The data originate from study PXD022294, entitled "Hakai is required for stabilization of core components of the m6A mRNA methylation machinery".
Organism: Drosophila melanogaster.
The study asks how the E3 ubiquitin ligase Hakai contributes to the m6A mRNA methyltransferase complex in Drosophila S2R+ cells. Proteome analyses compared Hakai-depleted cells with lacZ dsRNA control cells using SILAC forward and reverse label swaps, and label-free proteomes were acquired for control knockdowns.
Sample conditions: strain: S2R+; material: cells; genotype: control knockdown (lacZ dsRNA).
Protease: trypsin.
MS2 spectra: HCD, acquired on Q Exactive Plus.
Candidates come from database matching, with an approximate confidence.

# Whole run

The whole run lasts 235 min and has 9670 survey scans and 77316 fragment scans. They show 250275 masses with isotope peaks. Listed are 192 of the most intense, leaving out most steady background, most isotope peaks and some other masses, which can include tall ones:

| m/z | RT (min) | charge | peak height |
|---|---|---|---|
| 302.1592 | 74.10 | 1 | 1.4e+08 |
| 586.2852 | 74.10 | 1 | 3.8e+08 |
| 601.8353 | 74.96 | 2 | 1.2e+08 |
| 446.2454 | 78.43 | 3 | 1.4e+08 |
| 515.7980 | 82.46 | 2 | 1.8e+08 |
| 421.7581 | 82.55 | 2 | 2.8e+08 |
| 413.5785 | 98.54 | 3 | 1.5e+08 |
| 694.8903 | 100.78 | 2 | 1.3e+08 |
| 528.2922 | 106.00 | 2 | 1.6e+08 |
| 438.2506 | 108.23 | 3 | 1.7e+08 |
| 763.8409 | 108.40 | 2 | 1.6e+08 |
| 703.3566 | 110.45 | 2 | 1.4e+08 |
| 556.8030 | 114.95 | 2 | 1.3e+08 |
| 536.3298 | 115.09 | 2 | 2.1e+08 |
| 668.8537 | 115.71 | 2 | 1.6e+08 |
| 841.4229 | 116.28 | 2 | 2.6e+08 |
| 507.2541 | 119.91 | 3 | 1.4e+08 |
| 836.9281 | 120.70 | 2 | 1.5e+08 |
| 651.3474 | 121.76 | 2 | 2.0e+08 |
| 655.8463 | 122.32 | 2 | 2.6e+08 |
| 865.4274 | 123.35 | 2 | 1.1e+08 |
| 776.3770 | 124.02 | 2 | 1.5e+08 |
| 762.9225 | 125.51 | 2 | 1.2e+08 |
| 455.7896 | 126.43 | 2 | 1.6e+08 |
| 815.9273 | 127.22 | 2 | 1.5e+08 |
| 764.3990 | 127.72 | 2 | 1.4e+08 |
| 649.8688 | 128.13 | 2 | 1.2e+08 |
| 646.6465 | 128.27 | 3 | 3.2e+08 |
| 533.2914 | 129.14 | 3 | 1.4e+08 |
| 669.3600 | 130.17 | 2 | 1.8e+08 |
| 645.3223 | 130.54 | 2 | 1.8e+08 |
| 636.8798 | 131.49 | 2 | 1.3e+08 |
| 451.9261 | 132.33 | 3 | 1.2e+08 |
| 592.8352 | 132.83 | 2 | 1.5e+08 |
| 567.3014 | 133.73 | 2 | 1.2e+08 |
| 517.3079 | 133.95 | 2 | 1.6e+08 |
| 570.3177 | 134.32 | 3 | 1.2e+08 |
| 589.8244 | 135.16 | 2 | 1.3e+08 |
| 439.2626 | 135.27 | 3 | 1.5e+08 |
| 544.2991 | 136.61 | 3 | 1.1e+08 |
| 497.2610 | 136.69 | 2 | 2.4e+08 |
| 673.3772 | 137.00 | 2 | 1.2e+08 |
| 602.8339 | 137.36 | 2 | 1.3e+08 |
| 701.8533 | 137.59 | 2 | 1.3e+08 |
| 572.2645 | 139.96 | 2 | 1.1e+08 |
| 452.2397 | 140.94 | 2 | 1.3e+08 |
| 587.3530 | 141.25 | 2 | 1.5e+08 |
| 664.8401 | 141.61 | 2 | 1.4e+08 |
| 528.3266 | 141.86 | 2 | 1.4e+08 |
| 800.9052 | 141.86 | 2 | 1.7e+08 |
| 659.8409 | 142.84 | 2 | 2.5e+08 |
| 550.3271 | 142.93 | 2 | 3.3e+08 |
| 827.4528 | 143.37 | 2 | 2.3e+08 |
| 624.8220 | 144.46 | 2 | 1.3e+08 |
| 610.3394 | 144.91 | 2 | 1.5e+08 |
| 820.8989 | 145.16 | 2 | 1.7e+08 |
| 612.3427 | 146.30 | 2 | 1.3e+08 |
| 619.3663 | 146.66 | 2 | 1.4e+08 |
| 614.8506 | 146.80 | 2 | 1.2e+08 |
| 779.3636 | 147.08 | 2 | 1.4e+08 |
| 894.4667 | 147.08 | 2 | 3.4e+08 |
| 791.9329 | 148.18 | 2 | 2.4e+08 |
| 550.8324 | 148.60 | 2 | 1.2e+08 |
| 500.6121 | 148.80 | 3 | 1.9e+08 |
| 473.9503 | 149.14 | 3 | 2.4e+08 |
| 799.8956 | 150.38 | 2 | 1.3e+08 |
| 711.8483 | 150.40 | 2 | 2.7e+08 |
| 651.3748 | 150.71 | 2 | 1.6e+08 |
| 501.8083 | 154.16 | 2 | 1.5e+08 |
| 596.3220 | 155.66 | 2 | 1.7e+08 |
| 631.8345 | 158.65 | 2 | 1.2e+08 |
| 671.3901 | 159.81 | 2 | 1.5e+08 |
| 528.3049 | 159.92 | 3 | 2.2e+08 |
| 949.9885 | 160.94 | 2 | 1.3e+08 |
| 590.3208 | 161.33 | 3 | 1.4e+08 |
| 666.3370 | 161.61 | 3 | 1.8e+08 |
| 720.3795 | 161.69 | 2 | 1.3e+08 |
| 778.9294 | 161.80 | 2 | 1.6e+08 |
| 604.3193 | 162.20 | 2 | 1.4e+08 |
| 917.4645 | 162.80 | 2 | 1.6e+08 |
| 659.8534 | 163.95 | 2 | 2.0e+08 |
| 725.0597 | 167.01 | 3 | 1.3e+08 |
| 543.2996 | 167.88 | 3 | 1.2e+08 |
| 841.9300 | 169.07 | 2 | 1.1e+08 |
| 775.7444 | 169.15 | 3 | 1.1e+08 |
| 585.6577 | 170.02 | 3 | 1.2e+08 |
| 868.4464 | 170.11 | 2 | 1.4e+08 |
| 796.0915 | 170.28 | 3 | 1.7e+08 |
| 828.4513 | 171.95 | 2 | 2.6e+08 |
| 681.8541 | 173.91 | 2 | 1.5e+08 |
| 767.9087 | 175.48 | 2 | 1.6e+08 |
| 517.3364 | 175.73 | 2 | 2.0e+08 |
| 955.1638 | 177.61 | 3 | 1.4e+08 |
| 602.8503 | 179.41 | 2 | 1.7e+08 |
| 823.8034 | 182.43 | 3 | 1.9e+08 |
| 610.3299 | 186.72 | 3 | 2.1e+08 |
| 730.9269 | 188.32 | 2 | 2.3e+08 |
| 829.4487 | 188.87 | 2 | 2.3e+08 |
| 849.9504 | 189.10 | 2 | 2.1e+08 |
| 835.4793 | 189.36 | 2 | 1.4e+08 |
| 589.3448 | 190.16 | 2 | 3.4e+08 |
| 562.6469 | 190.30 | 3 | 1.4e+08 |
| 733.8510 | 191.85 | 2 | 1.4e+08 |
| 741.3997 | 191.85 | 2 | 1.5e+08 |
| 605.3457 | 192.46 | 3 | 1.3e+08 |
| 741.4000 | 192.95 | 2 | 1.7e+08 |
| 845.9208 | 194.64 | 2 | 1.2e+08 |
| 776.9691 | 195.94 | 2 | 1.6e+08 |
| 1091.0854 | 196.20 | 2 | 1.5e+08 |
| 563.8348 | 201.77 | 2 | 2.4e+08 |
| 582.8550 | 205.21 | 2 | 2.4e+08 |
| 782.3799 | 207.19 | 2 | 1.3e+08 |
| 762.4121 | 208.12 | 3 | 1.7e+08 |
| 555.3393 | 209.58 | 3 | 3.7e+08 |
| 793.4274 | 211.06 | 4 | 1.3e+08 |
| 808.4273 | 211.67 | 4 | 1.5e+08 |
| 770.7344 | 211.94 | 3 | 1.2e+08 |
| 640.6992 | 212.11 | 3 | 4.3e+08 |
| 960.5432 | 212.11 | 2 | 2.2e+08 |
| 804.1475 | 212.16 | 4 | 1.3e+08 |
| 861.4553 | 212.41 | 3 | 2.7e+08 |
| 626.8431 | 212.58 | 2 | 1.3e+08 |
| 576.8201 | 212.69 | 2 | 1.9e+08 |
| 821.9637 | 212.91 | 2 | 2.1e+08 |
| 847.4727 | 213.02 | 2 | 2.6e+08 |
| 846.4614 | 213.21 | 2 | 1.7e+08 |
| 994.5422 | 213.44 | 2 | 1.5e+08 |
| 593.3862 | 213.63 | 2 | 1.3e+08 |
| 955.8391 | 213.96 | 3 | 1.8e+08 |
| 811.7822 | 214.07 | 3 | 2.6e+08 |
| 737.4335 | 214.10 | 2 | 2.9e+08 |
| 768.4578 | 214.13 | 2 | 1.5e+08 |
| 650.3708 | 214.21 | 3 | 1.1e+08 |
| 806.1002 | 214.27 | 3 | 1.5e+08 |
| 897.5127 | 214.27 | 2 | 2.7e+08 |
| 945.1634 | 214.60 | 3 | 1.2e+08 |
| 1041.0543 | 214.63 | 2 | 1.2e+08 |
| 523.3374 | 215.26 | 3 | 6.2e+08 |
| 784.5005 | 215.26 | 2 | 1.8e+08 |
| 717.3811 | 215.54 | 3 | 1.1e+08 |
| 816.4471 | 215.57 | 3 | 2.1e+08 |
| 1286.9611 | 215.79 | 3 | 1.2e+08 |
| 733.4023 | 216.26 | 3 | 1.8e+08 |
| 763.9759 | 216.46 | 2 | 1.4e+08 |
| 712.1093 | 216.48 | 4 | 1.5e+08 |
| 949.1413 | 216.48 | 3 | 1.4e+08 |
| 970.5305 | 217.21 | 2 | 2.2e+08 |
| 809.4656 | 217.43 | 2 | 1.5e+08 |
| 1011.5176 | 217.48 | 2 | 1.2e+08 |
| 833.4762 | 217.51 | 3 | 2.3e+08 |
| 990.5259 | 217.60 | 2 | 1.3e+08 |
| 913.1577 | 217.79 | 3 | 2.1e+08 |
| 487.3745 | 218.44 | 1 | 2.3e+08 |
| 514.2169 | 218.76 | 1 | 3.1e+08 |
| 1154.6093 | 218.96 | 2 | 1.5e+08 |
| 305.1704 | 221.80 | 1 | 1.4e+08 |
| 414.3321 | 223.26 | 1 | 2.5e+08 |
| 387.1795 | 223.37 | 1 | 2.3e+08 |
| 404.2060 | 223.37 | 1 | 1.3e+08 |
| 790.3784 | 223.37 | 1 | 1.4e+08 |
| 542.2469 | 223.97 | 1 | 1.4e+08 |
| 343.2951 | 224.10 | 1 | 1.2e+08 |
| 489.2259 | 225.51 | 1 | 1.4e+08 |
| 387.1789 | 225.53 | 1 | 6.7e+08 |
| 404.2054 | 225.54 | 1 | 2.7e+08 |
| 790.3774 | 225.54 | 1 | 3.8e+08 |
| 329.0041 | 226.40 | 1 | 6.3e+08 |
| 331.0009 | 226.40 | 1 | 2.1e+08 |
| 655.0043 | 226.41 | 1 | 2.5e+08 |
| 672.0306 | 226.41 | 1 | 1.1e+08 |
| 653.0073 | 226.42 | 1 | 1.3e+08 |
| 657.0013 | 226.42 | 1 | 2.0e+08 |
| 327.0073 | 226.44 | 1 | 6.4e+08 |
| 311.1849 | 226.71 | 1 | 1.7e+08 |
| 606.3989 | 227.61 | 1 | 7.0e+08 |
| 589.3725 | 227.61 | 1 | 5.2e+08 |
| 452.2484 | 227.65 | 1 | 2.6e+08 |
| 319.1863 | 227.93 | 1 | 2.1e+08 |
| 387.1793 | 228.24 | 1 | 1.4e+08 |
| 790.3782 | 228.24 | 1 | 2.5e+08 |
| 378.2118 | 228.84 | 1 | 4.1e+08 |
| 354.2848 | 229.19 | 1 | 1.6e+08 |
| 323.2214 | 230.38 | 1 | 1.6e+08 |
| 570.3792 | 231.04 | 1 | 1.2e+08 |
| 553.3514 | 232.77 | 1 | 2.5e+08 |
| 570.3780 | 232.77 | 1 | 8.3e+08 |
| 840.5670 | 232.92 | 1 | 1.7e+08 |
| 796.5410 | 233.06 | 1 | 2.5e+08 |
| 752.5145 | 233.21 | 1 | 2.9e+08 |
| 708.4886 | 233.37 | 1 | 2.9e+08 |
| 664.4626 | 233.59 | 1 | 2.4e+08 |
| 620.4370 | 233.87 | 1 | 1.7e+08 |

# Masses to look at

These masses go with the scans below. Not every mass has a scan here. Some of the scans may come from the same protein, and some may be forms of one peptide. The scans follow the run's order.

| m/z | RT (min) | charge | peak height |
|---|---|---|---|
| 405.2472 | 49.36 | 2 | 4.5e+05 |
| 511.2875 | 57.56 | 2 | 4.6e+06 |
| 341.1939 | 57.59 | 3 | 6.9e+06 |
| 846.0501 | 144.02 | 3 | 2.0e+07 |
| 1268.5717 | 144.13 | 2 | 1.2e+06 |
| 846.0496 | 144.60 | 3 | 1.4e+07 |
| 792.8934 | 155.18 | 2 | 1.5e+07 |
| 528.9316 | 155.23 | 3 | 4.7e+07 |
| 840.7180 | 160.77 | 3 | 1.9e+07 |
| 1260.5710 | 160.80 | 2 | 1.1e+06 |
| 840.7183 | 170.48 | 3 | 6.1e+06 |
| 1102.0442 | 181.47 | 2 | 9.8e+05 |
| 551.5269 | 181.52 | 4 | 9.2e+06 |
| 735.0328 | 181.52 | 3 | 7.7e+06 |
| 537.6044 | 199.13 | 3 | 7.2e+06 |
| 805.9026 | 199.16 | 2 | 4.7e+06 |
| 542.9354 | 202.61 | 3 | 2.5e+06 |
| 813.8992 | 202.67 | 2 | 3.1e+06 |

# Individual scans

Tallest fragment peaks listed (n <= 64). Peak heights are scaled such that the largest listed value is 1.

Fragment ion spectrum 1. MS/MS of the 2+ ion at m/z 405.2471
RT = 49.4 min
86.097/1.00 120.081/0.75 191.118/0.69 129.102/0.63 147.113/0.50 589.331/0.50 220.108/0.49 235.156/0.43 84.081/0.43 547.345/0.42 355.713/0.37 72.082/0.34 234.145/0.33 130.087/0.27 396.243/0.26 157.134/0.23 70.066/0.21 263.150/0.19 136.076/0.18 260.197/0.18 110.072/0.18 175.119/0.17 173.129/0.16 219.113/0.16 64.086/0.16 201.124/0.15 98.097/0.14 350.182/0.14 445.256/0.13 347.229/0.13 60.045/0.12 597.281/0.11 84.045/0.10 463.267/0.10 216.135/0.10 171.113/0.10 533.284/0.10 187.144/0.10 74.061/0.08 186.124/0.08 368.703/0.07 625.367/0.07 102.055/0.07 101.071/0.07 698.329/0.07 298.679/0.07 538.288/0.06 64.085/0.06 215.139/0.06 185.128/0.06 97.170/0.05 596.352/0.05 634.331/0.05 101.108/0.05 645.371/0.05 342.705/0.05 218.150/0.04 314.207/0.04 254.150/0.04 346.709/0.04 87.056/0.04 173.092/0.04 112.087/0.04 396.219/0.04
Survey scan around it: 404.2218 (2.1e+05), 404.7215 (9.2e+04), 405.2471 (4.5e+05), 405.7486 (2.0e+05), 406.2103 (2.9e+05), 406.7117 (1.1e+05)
First choice: [Delta:H(2)C(2)]-VHSIISK
Probability: 0.80
What each peak is: 86.097 -> immonium L/I; 129.102 -> y1-H2O; 147.113 -> y1; 235.156 -> a2; 84.081 -> immonium K-NH3; 547.345 -> y5; 72.082 -> immonium V; 234.145 -> y2; 130.087 -> y1-NH3; 396.243 -> parent-H2O++; 263.150 -> b2; 110.072 -> immonium H; 98.097 -> a1; 350.182 -> b3; 445.256 -> b4-H2O; 347.229 -> y3; 60.045 -> immonium S; 463.267 -> b4; 216.135 -> y2-H2O; 101.108 -> immonium K; 645.371 -> b6-H2O; 342.705 -> y6++; 314.207 -> int. SII

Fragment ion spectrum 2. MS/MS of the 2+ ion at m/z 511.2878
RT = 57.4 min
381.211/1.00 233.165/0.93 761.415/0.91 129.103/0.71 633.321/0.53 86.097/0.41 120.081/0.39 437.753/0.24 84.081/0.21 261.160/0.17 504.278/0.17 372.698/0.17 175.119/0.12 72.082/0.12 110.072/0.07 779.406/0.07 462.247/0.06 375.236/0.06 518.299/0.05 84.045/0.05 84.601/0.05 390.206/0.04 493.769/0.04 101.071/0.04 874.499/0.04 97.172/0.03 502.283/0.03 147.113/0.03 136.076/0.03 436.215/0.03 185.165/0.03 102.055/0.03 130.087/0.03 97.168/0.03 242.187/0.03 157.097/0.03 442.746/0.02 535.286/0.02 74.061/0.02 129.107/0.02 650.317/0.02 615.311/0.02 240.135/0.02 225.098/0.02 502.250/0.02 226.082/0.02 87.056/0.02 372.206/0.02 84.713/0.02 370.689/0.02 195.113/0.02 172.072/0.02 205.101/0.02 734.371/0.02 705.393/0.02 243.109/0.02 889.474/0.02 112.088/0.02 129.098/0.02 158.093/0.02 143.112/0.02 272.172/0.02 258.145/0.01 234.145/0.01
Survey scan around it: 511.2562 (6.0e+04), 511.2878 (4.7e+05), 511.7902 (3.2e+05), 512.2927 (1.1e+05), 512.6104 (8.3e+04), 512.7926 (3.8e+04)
First choice: FIKEESLR
Probability: 0.99
What each peak is: 381.211 -> y6++; 233.165 -> a2; 761.415 -> y6; 633.321 -> y5; 86.097 -> immonium L/I; 120.081 -> immonium F; 437.753 -> y7++; 84.081 -> immonium K-NH3; 261.160 -> b2; 504.278 -> y4; 372.698 -> y6-NH3++; 175.119 -> y1; 375.236 -> y3; 518.299 -> b4; 84.045 -> immonium E-H2O; 874.499 -> y7; 502.283 -> parent-H2O++; 102.055 -> immonium E; 242.187 -> int. IK; 615.311 -> y5-H2O; 240.135 -> int. KE-H2O; 372.206 -> y6-H2O++; 734.371 -> b6; 112.088 -> immonium R-NH3; 158.093 -> y1-NH3; 258.145 -> int. KE

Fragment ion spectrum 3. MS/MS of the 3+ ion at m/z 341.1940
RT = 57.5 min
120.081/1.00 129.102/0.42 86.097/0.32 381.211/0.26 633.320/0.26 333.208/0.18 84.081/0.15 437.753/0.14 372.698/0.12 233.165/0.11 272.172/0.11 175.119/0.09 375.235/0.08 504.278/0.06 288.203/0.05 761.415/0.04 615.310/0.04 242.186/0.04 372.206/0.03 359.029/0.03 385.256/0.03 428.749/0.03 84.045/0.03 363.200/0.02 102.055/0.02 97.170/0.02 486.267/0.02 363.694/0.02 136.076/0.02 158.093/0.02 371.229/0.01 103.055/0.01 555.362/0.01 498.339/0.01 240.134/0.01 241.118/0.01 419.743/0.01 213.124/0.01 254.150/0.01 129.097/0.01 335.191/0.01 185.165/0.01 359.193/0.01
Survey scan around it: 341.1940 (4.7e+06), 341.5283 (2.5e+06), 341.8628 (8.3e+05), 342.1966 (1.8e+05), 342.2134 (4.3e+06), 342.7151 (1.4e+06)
The same neutral mass as scan 2, at another charge and at about the same time. Recurring here: scan 2's y1, y3, y4, y5, y6, y6++ and y7++.
First choice: FIKEESLR
Probability: 0.99
What each peak is: 120.081 -> immonium F; 86.097 -> immonium L/I; 381.211 -> y6++; 633.320 -> y5; 84.081 -> immonium K-NH3; 437.753 -> y7++; 372.698 -> y6-NH3++; 233.165 -> a2; 175.119 -> y1; 375.235 -> y3; 504.278 -> y4; 288.203 -> y2; 761.415 -> y6; 615.310 -> y5-H2O; 242.186 -> int. IK; 372.206 -> y6-H2O++; 428.749 -> y7-H2O++; 84.045 -> immonium E-H2O; 102.055 -> immonium E; 486.267 -> y4-H2O; 158.093 -> y1-NH3; 371.229 -> int. IKE; 335.191 -> parent-H2O+++

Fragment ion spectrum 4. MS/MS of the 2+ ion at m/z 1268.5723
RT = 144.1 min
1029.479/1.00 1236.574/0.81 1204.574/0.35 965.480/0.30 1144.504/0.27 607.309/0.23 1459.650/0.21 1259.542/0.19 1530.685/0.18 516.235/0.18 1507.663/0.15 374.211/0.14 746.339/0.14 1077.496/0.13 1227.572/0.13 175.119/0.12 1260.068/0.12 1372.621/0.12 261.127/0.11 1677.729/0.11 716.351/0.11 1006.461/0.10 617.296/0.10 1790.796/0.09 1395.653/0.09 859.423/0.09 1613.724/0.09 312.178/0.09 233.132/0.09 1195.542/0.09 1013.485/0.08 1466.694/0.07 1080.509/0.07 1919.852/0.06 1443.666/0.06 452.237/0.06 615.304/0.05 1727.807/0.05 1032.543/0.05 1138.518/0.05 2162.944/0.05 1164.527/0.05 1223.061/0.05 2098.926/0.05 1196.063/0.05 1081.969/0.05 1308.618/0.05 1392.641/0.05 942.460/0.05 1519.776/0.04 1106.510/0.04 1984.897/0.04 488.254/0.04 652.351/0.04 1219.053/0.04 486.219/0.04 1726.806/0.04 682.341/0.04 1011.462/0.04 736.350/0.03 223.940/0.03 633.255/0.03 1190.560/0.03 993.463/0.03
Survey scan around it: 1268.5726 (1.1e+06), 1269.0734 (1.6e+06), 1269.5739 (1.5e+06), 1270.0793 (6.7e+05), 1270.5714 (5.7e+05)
First choice: MIINEELM[Dioxidation]ASLDDPSETVGM[Oxidation]HR
Probability: 0.55
Other possibilities: M[Dioxidation]IINEELMASLDDPSETVGM[Oxidation]HR (prob. 0.30)
The peaks do not settle the modification site.
What each peak is under the best match: 1029.479 -> y9; 1236.574 -> parent-CH4SO++; 965.480 -> y9-CH4SO; 1144.504 -> y10; 1459.650 -> y13; 1259.542 -> y11; 1530.685 -> y14; 516.235 -> y4; 1507.663 -> b13; 1077.496 -> b9; 175.119 -> y1; 1260.068 -> parent-NH3++; 1372.621 -> y12; 716.351 -> y6; 1006.461 -> b8; 1395.653 -> y13-CH4SO; 312.178 -> y2; 1195.542 -> y11-CH4SO; 1466.694 -> y14-CH4SO; 1080.509 -> y10-CH4SO; 452.237 -> y4-CH4SO; 615.304 -> y5; 1164.527 -> b10; 1308.618 -> y12-CH4SO; 1392.641 -> b12; 652.351 -> y6-CH4SO; 486.219 -> int. INEE; 1011.462 -> y9-H2O

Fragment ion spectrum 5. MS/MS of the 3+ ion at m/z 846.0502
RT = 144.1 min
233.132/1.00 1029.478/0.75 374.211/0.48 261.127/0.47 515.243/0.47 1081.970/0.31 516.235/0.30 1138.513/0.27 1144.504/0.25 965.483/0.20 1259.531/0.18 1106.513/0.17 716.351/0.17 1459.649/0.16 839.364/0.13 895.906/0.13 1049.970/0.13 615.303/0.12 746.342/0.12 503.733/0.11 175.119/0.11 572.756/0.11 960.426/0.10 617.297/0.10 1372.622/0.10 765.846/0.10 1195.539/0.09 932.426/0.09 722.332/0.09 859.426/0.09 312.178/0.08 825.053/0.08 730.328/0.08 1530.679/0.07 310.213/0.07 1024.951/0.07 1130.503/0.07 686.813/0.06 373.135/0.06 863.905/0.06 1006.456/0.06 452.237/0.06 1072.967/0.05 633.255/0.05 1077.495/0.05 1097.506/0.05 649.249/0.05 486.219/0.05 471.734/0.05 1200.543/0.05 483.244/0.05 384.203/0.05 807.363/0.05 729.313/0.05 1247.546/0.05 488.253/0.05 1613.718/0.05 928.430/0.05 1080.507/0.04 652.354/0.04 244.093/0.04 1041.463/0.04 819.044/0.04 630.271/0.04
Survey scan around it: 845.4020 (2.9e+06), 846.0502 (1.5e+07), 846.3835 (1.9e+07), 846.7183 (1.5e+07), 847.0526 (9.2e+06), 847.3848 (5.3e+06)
First choice: M[Dioxidation]IINEELMASLDDPSETVGM[Oxidation]HR
Probability: 0.45
Other possibilities: MIINEELM[Dioxidation]ASLDDPSETVGM[Oxidation]HR (prob. 0.40)
The peaks do not settle the modification site.
What each peak is under the best match: 1029.478 -> y9; 515.243 -> y9++; 516.235 -> y4; 1144.504 -> y10; 965.483 -> y9-CH4SO; 1259.531 -> y11; 716.351 -> y6; 1459.649 -> y13; 615.303 -> y5; 175.119 -> y1; 572.756 -> y10++; 1372.622 -> y12; 765.846 -> y14++; 1195.539 -> y11-CH4SO; 932.426 -> y8; 312.178 -> y2; 730.328 -> y13++; 1530.679 -> y14; 686.813 -> y12++; 373.135 -> int. NEE; 1006.456 -> b8; 452.237 -> y4-CH4SO; 1077.495 -> b9; 486.219 -> int. INEE; 483.244 -> y9-CH4SO++; 1080.507 -> y10-CH4SO; 652.354 -> y6-CH4SO; 630.271 -> y11++

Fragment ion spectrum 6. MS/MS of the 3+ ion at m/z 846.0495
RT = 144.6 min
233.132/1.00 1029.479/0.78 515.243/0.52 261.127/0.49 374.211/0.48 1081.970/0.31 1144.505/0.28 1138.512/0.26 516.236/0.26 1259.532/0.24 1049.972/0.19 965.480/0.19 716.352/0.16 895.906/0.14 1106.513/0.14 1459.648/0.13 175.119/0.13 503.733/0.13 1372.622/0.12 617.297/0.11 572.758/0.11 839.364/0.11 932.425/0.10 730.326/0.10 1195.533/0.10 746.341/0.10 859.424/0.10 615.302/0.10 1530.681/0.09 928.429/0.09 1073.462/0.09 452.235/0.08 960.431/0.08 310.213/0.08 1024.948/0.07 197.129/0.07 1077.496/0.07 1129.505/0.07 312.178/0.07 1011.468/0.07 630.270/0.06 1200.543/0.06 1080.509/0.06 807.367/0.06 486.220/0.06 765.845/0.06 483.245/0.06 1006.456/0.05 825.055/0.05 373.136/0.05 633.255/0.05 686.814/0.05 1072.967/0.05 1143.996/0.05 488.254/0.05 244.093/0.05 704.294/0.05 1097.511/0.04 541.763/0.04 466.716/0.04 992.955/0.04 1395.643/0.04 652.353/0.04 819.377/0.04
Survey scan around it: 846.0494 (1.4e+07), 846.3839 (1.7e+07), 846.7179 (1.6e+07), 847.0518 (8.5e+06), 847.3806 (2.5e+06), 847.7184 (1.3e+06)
First choice: MIINEELM[Dioxidation]ASLDDPSETVGM[Oxidation]HR
Probability: 0.50
Other possibilities: M[Dioxidation]IINEELMASLDDPSETVGM[Oxidation]HR (prob. 0.30)
The peaks do not settle the modification site.
What each peak is under the best match: 1029.479 -> y9; 515.243 -> y9++; 1144.505 -> y10; 516.236 -> y4; 1259.532 -> y11; 965.480 -> y9-CH4SO; 716.352 -> y6; 1459.648 -> y13; 175.119 -> y1; 1372.622 -> y12; 572.758 -> y10++; 932.425 -> y8; 730.326 -> y13++; 1195.533 -> y11-CH4SO; 615.302 -> y5; 1530.681 -> y14; 452.235 -> y4-CH4SO; 1077.496 -> b9; 312.178 -> y2; 1011.468 -> y9-H2O; 630.270 -> y11++; 1080.509 -> y10-CH4SO; 486.220 -> int. INEE; 765.845 -> y14++; 483.245 -> y9-CH4SO++; 1006.456 -> b8; 373.136 -> int. NEE; 686.814 -> y12++; 466.716 -> y8++; 1395.643 -> y13-CH4SO; 652.353 -> y6-CH4SO

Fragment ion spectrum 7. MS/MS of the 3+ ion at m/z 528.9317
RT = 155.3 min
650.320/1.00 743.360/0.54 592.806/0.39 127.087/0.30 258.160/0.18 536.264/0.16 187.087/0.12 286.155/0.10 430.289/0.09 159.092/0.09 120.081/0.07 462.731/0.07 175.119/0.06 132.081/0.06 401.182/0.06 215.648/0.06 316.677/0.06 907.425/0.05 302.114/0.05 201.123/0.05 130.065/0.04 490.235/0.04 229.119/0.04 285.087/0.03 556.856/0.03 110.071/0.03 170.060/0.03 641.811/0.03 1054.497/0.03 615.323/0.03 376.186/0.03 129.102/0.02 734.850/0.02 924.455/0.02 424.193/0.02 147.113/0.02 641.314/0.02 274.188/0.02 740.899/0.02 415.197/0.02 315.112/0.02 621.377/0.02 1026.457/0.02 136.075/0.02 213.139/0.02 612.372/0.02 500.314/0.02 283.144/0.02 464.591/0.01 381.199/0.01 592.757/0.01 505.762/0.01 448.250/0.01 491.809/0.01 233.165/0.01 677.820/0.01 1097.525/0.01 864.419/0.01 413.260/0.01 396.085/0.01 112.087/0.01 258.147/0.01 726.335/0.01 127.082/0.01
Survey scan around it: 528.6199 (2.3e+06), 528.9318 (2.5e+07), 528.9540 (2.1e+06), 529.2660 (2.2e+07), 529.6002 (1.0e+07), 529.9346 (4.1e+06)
First choice: VWDLFYESDRVR
Probability: 0.99
What each peak is: 650.320 -> y10++; 743.360 -> y11++; 592.806 -> y9++; 258.160 -> a2; 536.264 -> y8++; 286.155 -> b2; 430.289 -> y3; 159.092 -> immonium W; 120.081 -> immonium F; 462.731 -> y7++; 175.119 -> y1; 401.182 -> b3; 215.648 -> y3++; 316.677 -> y5++; 907.425 -> y7-NH3; 302.114 -> int. WD; 201.123 -> int. DL-CO; 229.119 -> int. DL; 641.811 -> y10-NH3++; 1054.497 -> y8-NH3; 615.323 -> y5-NH3; 376.186 -> int. DLF; 734.850 -> y11-NH3++; 924.455 -> y7; 641.314 -> y10-H2O++; 274.188 -> y2; 415.197 -> int. WDL; 136.075 -> immonium Y; 381.199 -> y6++; 413.260 -> y3-NH3; 112.087 -> immonium R-NH3

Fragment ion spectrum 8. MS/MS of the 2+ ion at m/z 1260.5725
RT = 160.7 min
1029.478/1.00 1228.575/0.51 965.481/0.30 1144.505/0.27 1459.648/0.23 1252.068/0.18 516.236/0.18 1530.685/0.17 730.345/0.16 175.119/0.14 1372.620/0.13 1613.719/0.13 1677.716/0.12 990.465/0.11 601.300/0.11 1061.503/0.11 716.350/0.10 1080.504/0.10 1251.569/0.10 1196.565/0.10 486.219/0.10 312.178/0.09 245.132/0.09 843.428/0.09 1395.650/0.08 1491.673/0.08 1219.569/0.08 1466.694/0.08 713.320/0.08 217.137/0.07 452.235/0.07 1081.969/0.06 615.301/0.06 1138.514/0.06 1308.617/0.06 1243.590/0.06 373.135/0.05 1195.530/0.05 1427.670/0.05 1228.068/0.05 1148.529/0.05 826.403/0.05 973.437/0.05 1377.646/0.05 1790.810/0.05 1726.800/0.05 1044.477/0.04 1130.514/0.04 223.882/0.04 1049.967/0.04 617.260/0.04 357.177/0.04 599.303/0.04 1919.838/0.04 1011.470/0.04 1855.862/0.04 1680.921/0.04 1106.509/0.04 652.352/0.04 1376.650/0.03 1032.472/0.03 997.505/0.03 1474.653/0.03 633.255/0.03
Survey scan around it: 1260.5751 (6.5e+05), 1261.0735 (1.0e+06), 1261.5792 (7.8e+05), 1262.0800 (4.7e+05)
First choice: MIINEELM[Oxidation]ASLDDPSETVGM[Oxidation]HR
Probability: 0.99
What each peak is: 1029.478 -> y9; 1228.575 -> parent-CH4SO++; 965.481 -> y9-CH4SO; 1144.505 -> y10; 1459.648 -> y13; 1252.068 -> parent-NH3++; 516.236 -> y4; 1530.685 -> y14; 730.345 -> b6; 175.119 -> y1; 1372.620 -> y12; 1613.719 -> y15-CH4SO; 1677.716 -> y15; 990.465 -> b8; 601.300 -> b5; 1061.503 -> b9; 716.350 -> y6; 1080.504 -> y10-CH4SO; 1251.569 -> parent-H2O++; 486.219 -> int. INEE; 312.178 -> y2; 245.132 -> b2; 843.428 -> b7; 1395.650 -> y13-CH4SO; 1491.673 -> b13; 1466.694 -> y14-CH4SO; 713.320 -> b6-NH3; 217.137 -> a2; 452.235 -> y4-CH4SO; 1081.969 -> y19++; 615.301 -> y5; 1138.514 -> y20++; 1308.617 -> y12-CH4SO; 373.135 -> int. NEE; 1195.530 -> y11-CH4SO; 1427.670 -> b13-CH4SO; 1148.529 -> b10; 826.403 -> b7-NH3; 973.437 -> b8-NH3; 1377.646 -> b12 13C; 1790.810 -> y16; 1726.800 -> y16-CH4SO; 1044.477 -> b9-NH3; 1130.514 -> b10-H2O; 1049.967 -> y19-CH4SO++; 357.177 -> int. INE; 1919.838 -> y17; 1011.470 -> y9-H2O; 1106.509 -> y20-CH4SO++; 652.352 -> y6-CH4SO; 1376.650 -> b12; 997.505 -> b9-CH4SO; 1474.653 -> b13-NH3

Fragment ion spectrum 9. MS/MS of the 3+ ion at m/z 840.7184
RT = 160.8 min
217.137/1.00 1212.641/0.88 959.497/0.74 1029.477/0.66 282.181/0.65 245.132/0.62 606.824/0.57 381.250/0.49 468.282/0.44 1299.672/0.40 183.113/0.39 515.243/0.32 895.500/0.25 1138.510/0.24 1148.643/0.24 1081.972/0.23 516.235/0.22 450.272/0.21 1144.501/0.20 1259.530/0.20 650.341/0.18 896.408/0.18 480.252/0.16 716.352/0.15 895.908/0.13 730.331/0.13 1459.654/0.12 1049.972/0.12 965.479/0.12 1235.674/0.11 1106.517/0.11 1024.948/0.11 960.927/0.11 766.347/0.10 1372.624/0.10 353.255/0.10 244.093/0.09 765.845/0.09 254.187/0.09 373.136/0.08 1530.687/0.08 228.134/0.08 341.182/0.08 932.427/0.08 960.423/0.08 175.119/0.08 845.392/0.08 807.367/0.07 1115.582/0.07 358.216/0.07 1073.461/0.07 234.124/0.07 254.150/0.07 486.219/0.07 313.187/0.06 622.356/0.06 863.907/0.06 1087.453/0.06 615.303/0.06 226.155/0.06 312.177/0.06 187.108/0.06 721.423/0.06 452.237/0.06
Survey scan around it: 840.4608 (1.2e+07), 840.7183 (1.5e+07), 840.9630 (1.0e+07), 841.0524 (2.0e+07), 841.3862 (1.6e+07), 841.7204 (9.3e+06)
The same neutral mass as scan 8, in a different charge state and at about the same time. Shared peaks include scan 8's y6, y9, y10, y12, y13, y14, y19++ and y20++.
First choice: MIINEELM[Oxidation]ASLDDPSETVGM[Oxidation]HR
Probability: 0.99
What each peak is: 217.137 -> a2; 1029.477 -> y9; 245.132 -> b2; 515.243 -> y9++; 1138.510 -> y20++; 1081.972 -> y19++; 516.235 -> y4; 1144.501 -> y10; 1259.530 -> y11; 896.408 -> y16++ 13C; 716.352 -> y6; 895.908 -> y16++; 1459.654 -> y13; 1049.972 -> y19-CH4SO++; 965.479 -> y9-CH4SO; 1106.517 -> y20-CH4SO++; 1024.948 -> y18++; 960.927 -> y17++ 13C; 766.347 -> y14++ 13C; 1372.624 -> y12; 765.845 -> y14++; 373.136 -> int. NEE; 1530.687 -> y14; 932.427 -> y8; 960.423 -> y17++; 175.119 -> y1; 845.392 -> y7; 358.216 -> b3; 1073.461 -> y19-NH3++; 486.219 -> int. INEE; 863.907 -> y16-CH4SO++; 615.303 -> y5; 312.177 -> y2; 452.237 -> y4-CH4SO

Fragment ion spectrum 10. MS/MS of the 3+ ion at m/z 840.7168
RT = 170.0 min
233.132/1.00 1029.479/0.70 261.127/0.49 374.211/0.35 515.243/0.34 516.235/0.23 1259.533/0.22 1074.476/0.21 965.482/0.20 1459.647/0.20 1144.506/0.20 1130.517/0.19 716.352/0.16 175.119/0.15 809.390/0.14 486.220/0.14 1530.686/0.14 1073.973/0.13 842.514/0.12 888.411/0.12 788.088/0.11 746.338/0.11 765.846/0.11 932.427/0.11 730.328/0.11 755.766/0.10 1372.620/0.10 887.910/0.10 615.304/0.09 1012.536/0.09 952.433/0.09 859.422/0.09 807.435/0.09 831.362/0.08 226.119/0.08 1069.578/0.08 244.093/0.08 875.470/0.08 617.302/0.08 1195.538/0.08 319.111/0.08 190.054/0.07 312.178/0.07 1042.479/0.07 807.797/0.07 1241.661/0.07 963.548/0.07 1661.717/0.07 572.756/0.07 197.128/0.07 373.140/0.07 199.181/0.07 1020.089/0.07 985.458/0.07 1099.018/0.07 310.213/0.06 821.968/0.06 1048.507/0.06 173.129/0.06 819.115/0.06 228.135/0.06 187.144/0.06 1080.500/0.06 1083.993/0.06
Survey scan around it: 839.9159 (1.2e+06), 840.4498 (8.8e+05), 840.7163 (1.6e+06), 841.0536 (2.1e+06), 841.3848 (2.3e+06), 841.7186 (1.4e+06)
The same neutral mass as scan 8, at another charge, but 9 min later. A modification may sit on another residue here, which would move the fragments between the two sites. Shared peaks include scan 8's y4, y5, y6, y9, y10, y12, y13 and y14.
First choice: M[Oxidation]IINEELMASLDDPSETVGM[Oxidation]HR
Probability: 0.99
What each peak is: 233.132 -> a2; 1029.479 -> y9; 261.127 -> b2; 374.211 -> b3; 515.243 -> y9++; 516.235 -> y4; 1259.533 -> y11; 1074.476 -> y19++ 13C; 965.482 -> y9-CH4SO; 1459.647 -> y13; 1144.506 -> y10; 1130.517 -> y20++; 716.352 -> y6; 175.119 -> y1; 486.220 -> int. INEE; 1530.686 -> y14; 1073.973 -> y19++; 888.411 -> y16++ 13C; 746.338 -> b6; 765.846 -> y14++; 932.427 -> y8; 730.328 -> y13++; 1372.620 -> y12; 887.910 -> y16++; 615.304 -> y5; 952.433 -> y17++; 859.422 -> b7; 831.362 -> y15++; 244.093 -> int. NE; 617.302 -> b5; 1195.538 -> y11-CH4SO; 312.178 -> y2; 1661.717 -> y15; 572.756 -> y10++; 197.128 -> b2-CH4SO; 310.213 -> b3-CH4SO; 228.135 -> int. IN

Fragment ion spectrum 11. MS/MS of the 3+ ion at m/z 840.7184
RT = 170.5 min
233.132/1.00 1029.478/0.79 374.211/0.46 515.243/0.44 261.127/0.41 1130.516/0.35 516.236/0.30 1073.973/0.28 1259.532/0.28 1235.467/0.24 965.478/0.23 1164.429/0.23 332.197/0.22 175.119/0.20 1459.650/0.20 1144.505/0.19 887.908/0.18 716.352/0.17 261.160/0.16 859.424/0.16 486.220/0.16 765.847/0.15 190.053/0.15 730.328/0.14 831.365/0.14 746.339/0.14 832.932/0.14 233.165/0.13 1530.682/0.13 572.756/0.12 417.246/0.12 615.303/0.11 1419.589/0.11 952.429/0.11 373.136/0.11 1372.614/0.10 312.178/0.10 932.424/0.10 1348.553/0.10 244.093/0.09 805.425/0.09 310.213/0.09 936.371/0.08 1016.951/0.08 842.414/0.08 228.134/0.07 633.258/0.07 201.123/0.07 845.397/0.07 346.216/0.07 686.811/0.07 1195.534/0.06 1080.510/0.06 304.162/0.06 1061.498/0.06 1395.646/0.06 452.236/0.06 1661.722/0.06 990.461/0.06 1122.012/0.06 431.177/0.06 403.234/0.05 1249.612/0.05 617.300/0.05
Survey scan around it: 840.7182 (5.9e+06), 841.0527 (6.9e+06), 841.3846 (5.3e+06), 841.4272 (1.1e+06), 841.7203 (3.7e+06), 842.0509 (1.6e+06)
The same precursor as scan 9, but 10 min later. A modification may sit on another residue here, which would move the fragments between the two sites. Shared peaks include scan 9's y9, y9++, y10, y11, y12, y13, y14 and y14++.
First choice: M[Oxidation]IINEELMASLDDPSETVGM[Oxidation]HR
Probability: 0.99
What each peak is: 233.132 -> a2; 1029.478 -> y9; 374.211 -> b3; 515.243 -> y9++; 261.127 -> b2; 1130.516 -> y20++; 516.236 -> y4; 1073.973 -> y19++; 1259.532 -> y11; 965.478 -> y9-CH4SO; 175.119 -> y1; 1459.650 -> y13; 1144.505 -> y10; 887.908 -> y16++; 716.352 -> y6; 859.424 -> b7; 486.220 -> int. INEE; 765.847 -> y14++; 730.328 -> y13++; 831.365 -> y15++; 746.339 -> b6; 1530.682 -> y14; 572.756 -> y10++; 615.303 -> y5; 952.429 -> y17++; 373.136 -> int. NEE; 1372.614 -> y12; 312.178 -> y2; 932.424 -> y8; 244.093 -> int. NE; 310.213 -> b3-CH4SO; 1016.951 -> y18++; 228.134 -> int. IN; 201.123 -> int. SL; 845.397 -> y7; 346.216 -> a3; 686.811 -> y12++; 1195.534 -> y11-CH4SO; 1080.510 -> y10-CH4SO; 1061.498 -> b9; 1395.646 -> y13-CH4SO; 452.236 -> y4-CH4SO; 1661.722 -> y15; 990.461 -> b8; 1122.012 -> y20-NH3++; 431.177 -> int. SLDD; 617.300 -> b5

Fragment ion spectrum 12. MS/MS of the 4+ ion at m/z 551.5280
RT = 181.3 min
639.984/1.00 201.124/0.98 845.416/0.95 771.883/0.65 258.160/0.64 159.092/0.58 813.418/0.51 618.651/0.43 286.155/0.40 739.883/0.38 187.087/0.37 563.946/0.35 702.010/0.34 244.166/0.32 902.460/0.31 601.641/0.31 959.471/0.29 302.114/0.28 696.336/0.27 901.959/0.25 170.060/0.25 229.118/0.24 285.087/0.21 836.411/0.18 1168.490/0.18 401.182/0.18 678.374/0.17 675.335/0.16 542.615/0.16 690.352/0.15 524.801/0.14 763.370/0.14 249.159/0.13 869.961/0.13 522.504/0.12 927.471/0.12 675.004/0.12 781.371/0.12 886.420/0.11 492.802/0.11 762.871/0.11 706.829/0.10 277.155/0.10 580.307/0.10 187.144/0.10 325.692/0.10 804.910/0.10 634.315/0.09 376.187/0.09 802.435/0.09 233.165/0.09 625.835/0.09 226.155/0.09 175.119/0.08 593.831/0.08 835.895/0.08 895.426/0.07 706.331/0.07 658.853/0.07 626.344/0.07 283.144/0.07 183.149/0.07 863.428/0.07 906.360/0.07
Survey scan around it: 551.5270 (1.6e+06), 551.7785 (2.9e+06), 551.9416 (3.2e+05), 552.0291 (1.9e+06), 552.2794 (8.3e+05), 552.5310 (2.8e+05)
Against scan 7, this peptide measures about 618.31 Da heavier. The peaks in common include scan 7's b2 and b3. Shifted by that mass, divided by the ion's charge: that scan's y3++ to 524.801 (y8++ here), y5++ to 625.835 (y10++ here), y6++ to 690.352 (y11++ here), y7++ to 771.883 (y12++ here), y8++ to 845.416 (y13++ here).
First choice: VWDLFYESDRVREM[Oxidation]LTK
Probability: 0.99
What each peak is: 639.984 -> y15+++; 201.124 -> int. DL-CO; 845.416 -> y13++; 771.883 -> y12++; 258.160 -> a2; 159.092 -> immonium W; 813.418 -> y13-CH4SO++; 286.155 -> b2; 739.883 -> y12-CH4SO++; 563.946 -> y13+++; 702.010 -> y16+++; 902.460 -> y14++ 13C; 601.641 -> y14+++; 959.471 -> y15++; 302.114 -> int. WD; 901.959 -> y14++; 229.118 -> int. DL; 836.411 -> y13-H2O++; 401.182 -> b3; 690.352 -> y11++; 524.801 -> y8++; 763.370 -> y12-NH3++; 869.961 -> y14-CH4SO++; 927.471 -> y15-CH4SO++; 492.802 -> y8-CH4SO++; 762.871 -> y12-H2O++; 376.187 -> int. DLF; 625.835 -> y10++; 593.831 -> y10-CH4SO++

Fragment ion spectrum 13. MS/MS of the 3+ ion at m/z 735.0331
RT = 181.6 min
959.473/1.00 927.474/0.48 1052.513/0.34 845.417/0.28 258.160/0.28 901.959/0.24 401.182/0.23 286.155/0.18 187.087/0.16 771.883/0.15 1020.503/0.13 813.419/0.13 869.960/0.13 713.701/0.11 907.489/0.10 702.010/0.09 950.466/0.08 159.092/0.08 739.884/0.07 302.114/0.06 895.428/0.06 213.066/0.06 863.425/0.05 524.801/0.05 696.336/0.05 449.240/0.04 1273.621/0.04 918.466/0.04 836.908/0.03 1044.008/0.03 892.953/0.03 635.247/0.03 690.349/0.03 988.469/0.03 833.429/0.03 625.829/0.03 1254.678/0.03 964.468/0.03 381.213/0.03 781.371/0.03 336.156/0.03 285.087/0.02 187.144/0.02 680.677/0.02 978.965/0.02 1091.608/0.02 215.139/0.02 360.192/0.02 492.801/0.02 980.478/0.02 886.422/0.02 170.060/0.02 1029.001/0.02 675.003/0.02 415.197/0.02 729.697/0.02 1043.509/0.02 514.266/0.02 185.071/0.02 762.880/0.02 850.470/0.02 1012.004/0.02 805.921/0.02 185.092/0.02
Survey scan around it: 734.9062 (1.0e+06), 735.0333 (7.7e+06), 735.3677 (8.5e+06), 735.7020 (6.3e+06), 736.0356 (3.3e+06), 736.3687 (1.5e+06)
Same neutral mass as scan 12, in a different charge state and at about the same time. Shared peaks include that scan's y8++, y10++, y11++, y12++, y13++, y14++, y15++ and y16+++.
First choice: VWDLFYESDRVREM[Oxidation]LTK
Probability: 0.99
What each peak is: 959.473 -> y15++; 927.474 -> y15-CH4SO++; 1052.513 -> y16++; 845.417 -> y13++; 258.160 -> a2; 901.959 -> y14++; 401.182 -> b3; 286.155 -> b2; 771.883 -> y12++; 813.419 -> y13-CH4SO++; 869.960 -> y14-CH4SO++; 713.701 -> parent-CH4SO+++; 702.010 -> y16+++; 950.466 -> y15-H2O++; 159.092 -> immonium W; 739.884 -> y12-CH4SO++; 302.114 -> int. WD; 524.801 -> y8++; 836.908 -> y13-NH3++; 1044.008 -> y16-NH3++; 892.953 -> y14-H2O++; 690.349 -> y11++; 625.829 -> y10++; 187.144 -> int. LT-CO; 215.139 -> int. LT; 492.801 -> y8-CH4SO++; 1029.001 -> b16++; 415.197 -> int. WDL; 1043.509 -> y16-H2O++; 514.266 -> b4; 762.880 -> y12-H2O++

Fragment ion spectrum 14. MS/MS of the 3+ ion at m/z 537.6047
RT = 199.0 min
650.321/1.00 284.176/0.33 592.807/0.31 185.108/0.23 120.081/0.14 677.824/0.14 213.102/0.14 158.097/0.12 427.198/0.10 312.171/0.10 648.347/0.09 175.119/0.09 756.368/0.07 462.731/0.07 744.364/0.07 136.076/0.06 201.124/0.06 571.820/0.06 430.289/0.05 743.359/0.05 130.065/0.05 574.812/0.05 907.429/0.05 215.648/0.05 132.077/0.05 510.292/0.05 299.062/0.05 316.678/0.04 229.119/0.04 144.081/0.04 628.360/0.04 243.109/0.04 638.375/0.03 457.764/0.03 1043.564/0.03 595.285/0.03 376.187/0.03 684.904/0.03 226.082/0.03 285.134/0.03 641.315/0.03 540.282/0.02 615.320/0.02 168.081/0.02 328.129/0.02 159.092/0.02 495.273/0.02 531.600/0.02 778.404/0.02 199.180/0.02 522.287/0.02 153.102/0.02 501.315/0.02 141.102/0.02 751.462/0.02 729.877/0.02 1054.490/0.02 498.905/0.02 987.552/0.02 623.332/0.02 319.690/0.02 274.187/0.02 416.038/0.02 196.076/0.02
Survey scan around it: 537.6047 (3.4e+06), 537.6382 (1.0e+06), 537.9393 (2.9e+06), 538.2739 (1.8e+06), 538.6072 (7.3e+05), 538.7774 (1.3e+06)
Relative to scan 7, the neutral mass is about 26.02 Da heavier. Shared peaks include that scan's y2, y3, y3++, y5++, y7++, y9++, y10++ and y11++. Moved by the same mass: that scan's b2 to 312.171, b3 to 427.198.
First choice: [Delta:H(2)C(2)]-VWDLFYESDRVR
Probability: 0.85
What each peak is: 650.321 -> y10++; 284.176 -> a2; 592.807 -> y9++; 120.081 -> immonium F; 427.198 -> b3; 312.171 -> b2; 175.119 -> y1; 462.731 -> y7++; 744.364 -> y6-NH3; 136.076 -> immonium Y; 201.124 -> int. DL-CO; 430.289 -> y3; 743.359 -> y11++; 907.429 -> y7-NH3; 215.648 -> y3++; 316.678 -> y5++; 229.119 -> int. DL; 376.187 -> int. DLF; 641.315 -> y10-H2O++; 540.282 -> b4; 615.320 -> y5-NH3; 159.092 -> immonium W; 531.600 -> parent-H2O+++; 1054.490 -> y8-NH3; 274.187 -> y2

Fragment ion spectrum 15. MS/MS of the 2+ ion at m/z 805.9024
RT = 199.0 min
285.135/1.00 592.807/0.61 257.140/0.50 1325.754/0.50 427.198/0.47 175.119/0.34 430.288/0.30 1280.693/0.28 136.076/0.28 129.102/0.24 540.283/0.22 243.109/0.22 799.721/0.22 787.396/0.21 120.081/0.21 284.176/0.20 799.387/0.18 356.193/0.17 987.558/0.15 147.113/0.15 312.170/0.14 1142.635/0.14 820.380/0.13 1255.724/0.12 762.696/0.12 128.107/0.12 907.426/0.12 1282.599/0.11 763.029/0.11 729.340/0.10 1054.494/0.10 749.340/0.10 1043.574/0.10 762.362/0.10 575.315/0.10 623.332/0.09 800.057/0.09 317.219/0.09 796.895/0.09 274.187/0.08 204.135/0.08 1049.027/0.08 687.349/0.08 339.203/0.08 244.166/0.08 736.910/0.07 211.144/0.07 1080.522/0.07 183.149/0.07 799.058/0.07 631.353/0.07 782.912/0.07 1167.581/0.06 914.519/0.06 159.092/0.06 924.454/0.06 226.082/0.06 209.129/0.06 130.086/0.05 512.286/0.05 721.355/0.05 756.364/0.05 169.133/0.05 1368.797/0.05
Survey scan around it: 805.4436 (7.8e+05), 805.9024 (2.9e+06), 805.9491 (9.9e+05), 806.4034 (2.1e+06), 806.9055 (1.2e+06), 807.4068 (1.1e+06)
Same neutral mass as scan 14, at another charge and at about the same time. Recurring here: scan 14's b2, b3, b4, y1, y2, y3 and y9++.
First choice: [Delta:H(2)C(2)]-VWDLFYESDRVR
Probability: 0.85
What each peak is: 592.807 -> y9++; 427.198 -> b3; 175.119 -> y1; 430.288 -> y3; 136.076 -> immonium Y; 540.283 -> b4; 120.081 -> immonium F; 284.176 -> a2; 312.170 -> b2; 907.426 -> y7-NH3; 1282.599 -> y10-NH3; 1054.494 -> y8-NH3; 796.895 -> parent-H2O++; 274.187 -> y2; 687.349 -> b5; 1167.581 -> y9-NH3; 159.092 -> immonium W; 924.454 -> y7; 512.286 -> a4

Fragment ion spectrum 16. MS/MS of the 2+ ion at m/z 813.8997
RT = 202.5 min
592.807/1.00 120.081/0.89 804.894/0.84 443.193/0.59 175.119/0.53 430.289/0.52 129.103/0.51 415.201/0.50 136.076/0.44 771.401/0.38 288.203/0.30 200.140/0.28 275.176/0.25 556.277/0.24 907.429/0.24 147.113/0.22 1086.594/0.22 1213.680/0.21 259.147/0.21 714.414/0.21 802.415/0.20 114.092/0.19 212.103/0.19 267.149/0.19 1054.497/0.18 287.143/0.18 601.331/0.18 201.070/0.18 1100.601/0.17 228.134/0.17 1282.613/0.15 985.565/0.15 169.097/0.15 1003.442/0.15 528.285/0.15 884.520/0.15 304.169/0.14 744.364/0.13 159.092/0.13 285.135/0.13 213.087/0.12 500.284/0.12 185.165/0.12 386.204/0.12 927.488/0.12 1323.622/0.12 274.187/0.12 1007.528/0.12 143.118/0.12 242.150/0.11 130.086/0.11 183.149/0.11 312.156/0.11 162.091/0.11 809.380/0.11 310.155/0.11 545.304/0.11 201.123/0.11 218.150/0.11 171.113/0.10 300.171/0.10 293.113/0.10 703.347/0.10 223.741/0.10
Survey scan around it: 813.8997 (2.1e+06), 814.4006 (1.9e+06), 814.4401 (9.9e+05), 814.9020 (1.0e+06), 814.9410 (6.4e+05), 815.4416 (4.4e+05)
Relative to scan 7, the neutral mass is about 42.01 Da heavier. Shared peaks include scan 7's y1, y2, y3 and y9++. Moved by the same mass: scan 7's b3 to 443.193.
First choice: [Acetyl]-VWDLFYESDRVR
Probability: 0.90
What each peak is: 592.807 -> y9++; 120.081 -> immonium F; 804.894 -> parent-H2O++; 443.193 -> b3; 175.119 -> y1; 430.289 -> y3; 415.201 -> a3; 136.076 -> immonium Y; 556.277 -> b4; 907.429 -> y7-NH3; 114.092 -> a1; 1054.497 -> y8-NH3; 1282.613 -> y10-NH3; 528.285 -> y4-NH3; 744.364 -> y6-NH3; 159.092 -> immonium W; 274.187 -> y2; 310.155 -> b2-H2O; 300.171 -> a2; 293.113 -> int. YE; 703.347 -> b5

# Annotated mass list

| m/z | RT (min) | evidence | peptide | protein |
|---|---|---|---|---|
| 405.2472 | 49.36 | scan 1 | [Delta:H(2)C(2)]-VHSIISK (uncertain) | eIF3c, if the peptide is right |
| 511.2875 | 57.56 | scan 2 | FIKEESLR | eIF3c |
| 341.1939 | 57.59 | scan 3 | FIKEESLR | eIF3c |
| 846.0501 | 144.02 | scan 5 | M[Dioxidation]IINEELMASLDDPSETVGM[Oxidation]HR (site uncertain) | eIF3c |
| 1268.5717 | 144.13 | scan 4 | MIINEELM[Dioxidation]ASLDDPSETVGM[Oxidation]HR (site uncertain) | eIF3c |
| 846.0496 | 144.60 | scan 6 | MIINEELM[Dioxidation]ASLDDPSETVGM[Oxidation]HR (site uncertain) | eIF3c |
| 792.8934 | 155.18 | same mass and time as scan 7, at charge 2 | VWDLFYESDRVR | eIF3c |
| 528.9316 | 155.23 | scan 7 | VWDLFYESDRVR | eIF3c |
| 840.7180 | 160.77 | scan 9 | MIINEELM[Oxidation]ASLDDPSETVGM[Oxidation]HR | eIF3c |
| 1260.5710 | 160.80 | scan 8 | MIINEELM[Oxidation]ASLDDPSETVGM[Oxidation]HR | eIF3c |
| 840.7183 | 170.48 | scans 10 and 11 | M[Oxidation]IINEELMASLDDPSETVGM[Oxidation]HR | eIF3c |
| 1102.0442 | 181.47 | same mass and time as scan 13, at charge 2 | VWDLFYESDRVREM[Oxidation]LTK | eIF3c |
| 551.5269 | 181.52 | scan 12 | VWDLFYESDRVREM[Oxidation]LTK | eIF3c |
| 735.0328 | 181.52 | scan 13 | VWDLFYESDRVREM[Oxidation]LTK | eIF3c |
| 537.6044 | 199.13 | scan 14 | [Delta:H(2)C(2)]-VWDLFYESDRVR | eIF3c |
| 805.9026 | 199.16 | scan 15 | [Delta:H(2)C(2)]-VWDLFYESDRVR | eIF3c |
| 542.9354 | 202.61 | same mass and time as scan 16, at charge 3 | [Acetyl]-VWDLFYESDRVR | eIF3c |
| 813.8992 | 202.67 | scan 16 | [Acetyl]-VWDLFYESDRVR | eIF3c |

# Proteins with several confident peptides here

- Scans 2, 3, 4, 5, 6, 7, 8, 9, 10, 11, 12, 13, 14, 15 and 16: 4 peptides of Eukaryotic translation initiation factor 3 subunit C (eIF3c, A1ZAX1). These scans cover residues 731-755 and 791-812 of its 910 residues. Scan 1 may belong here too.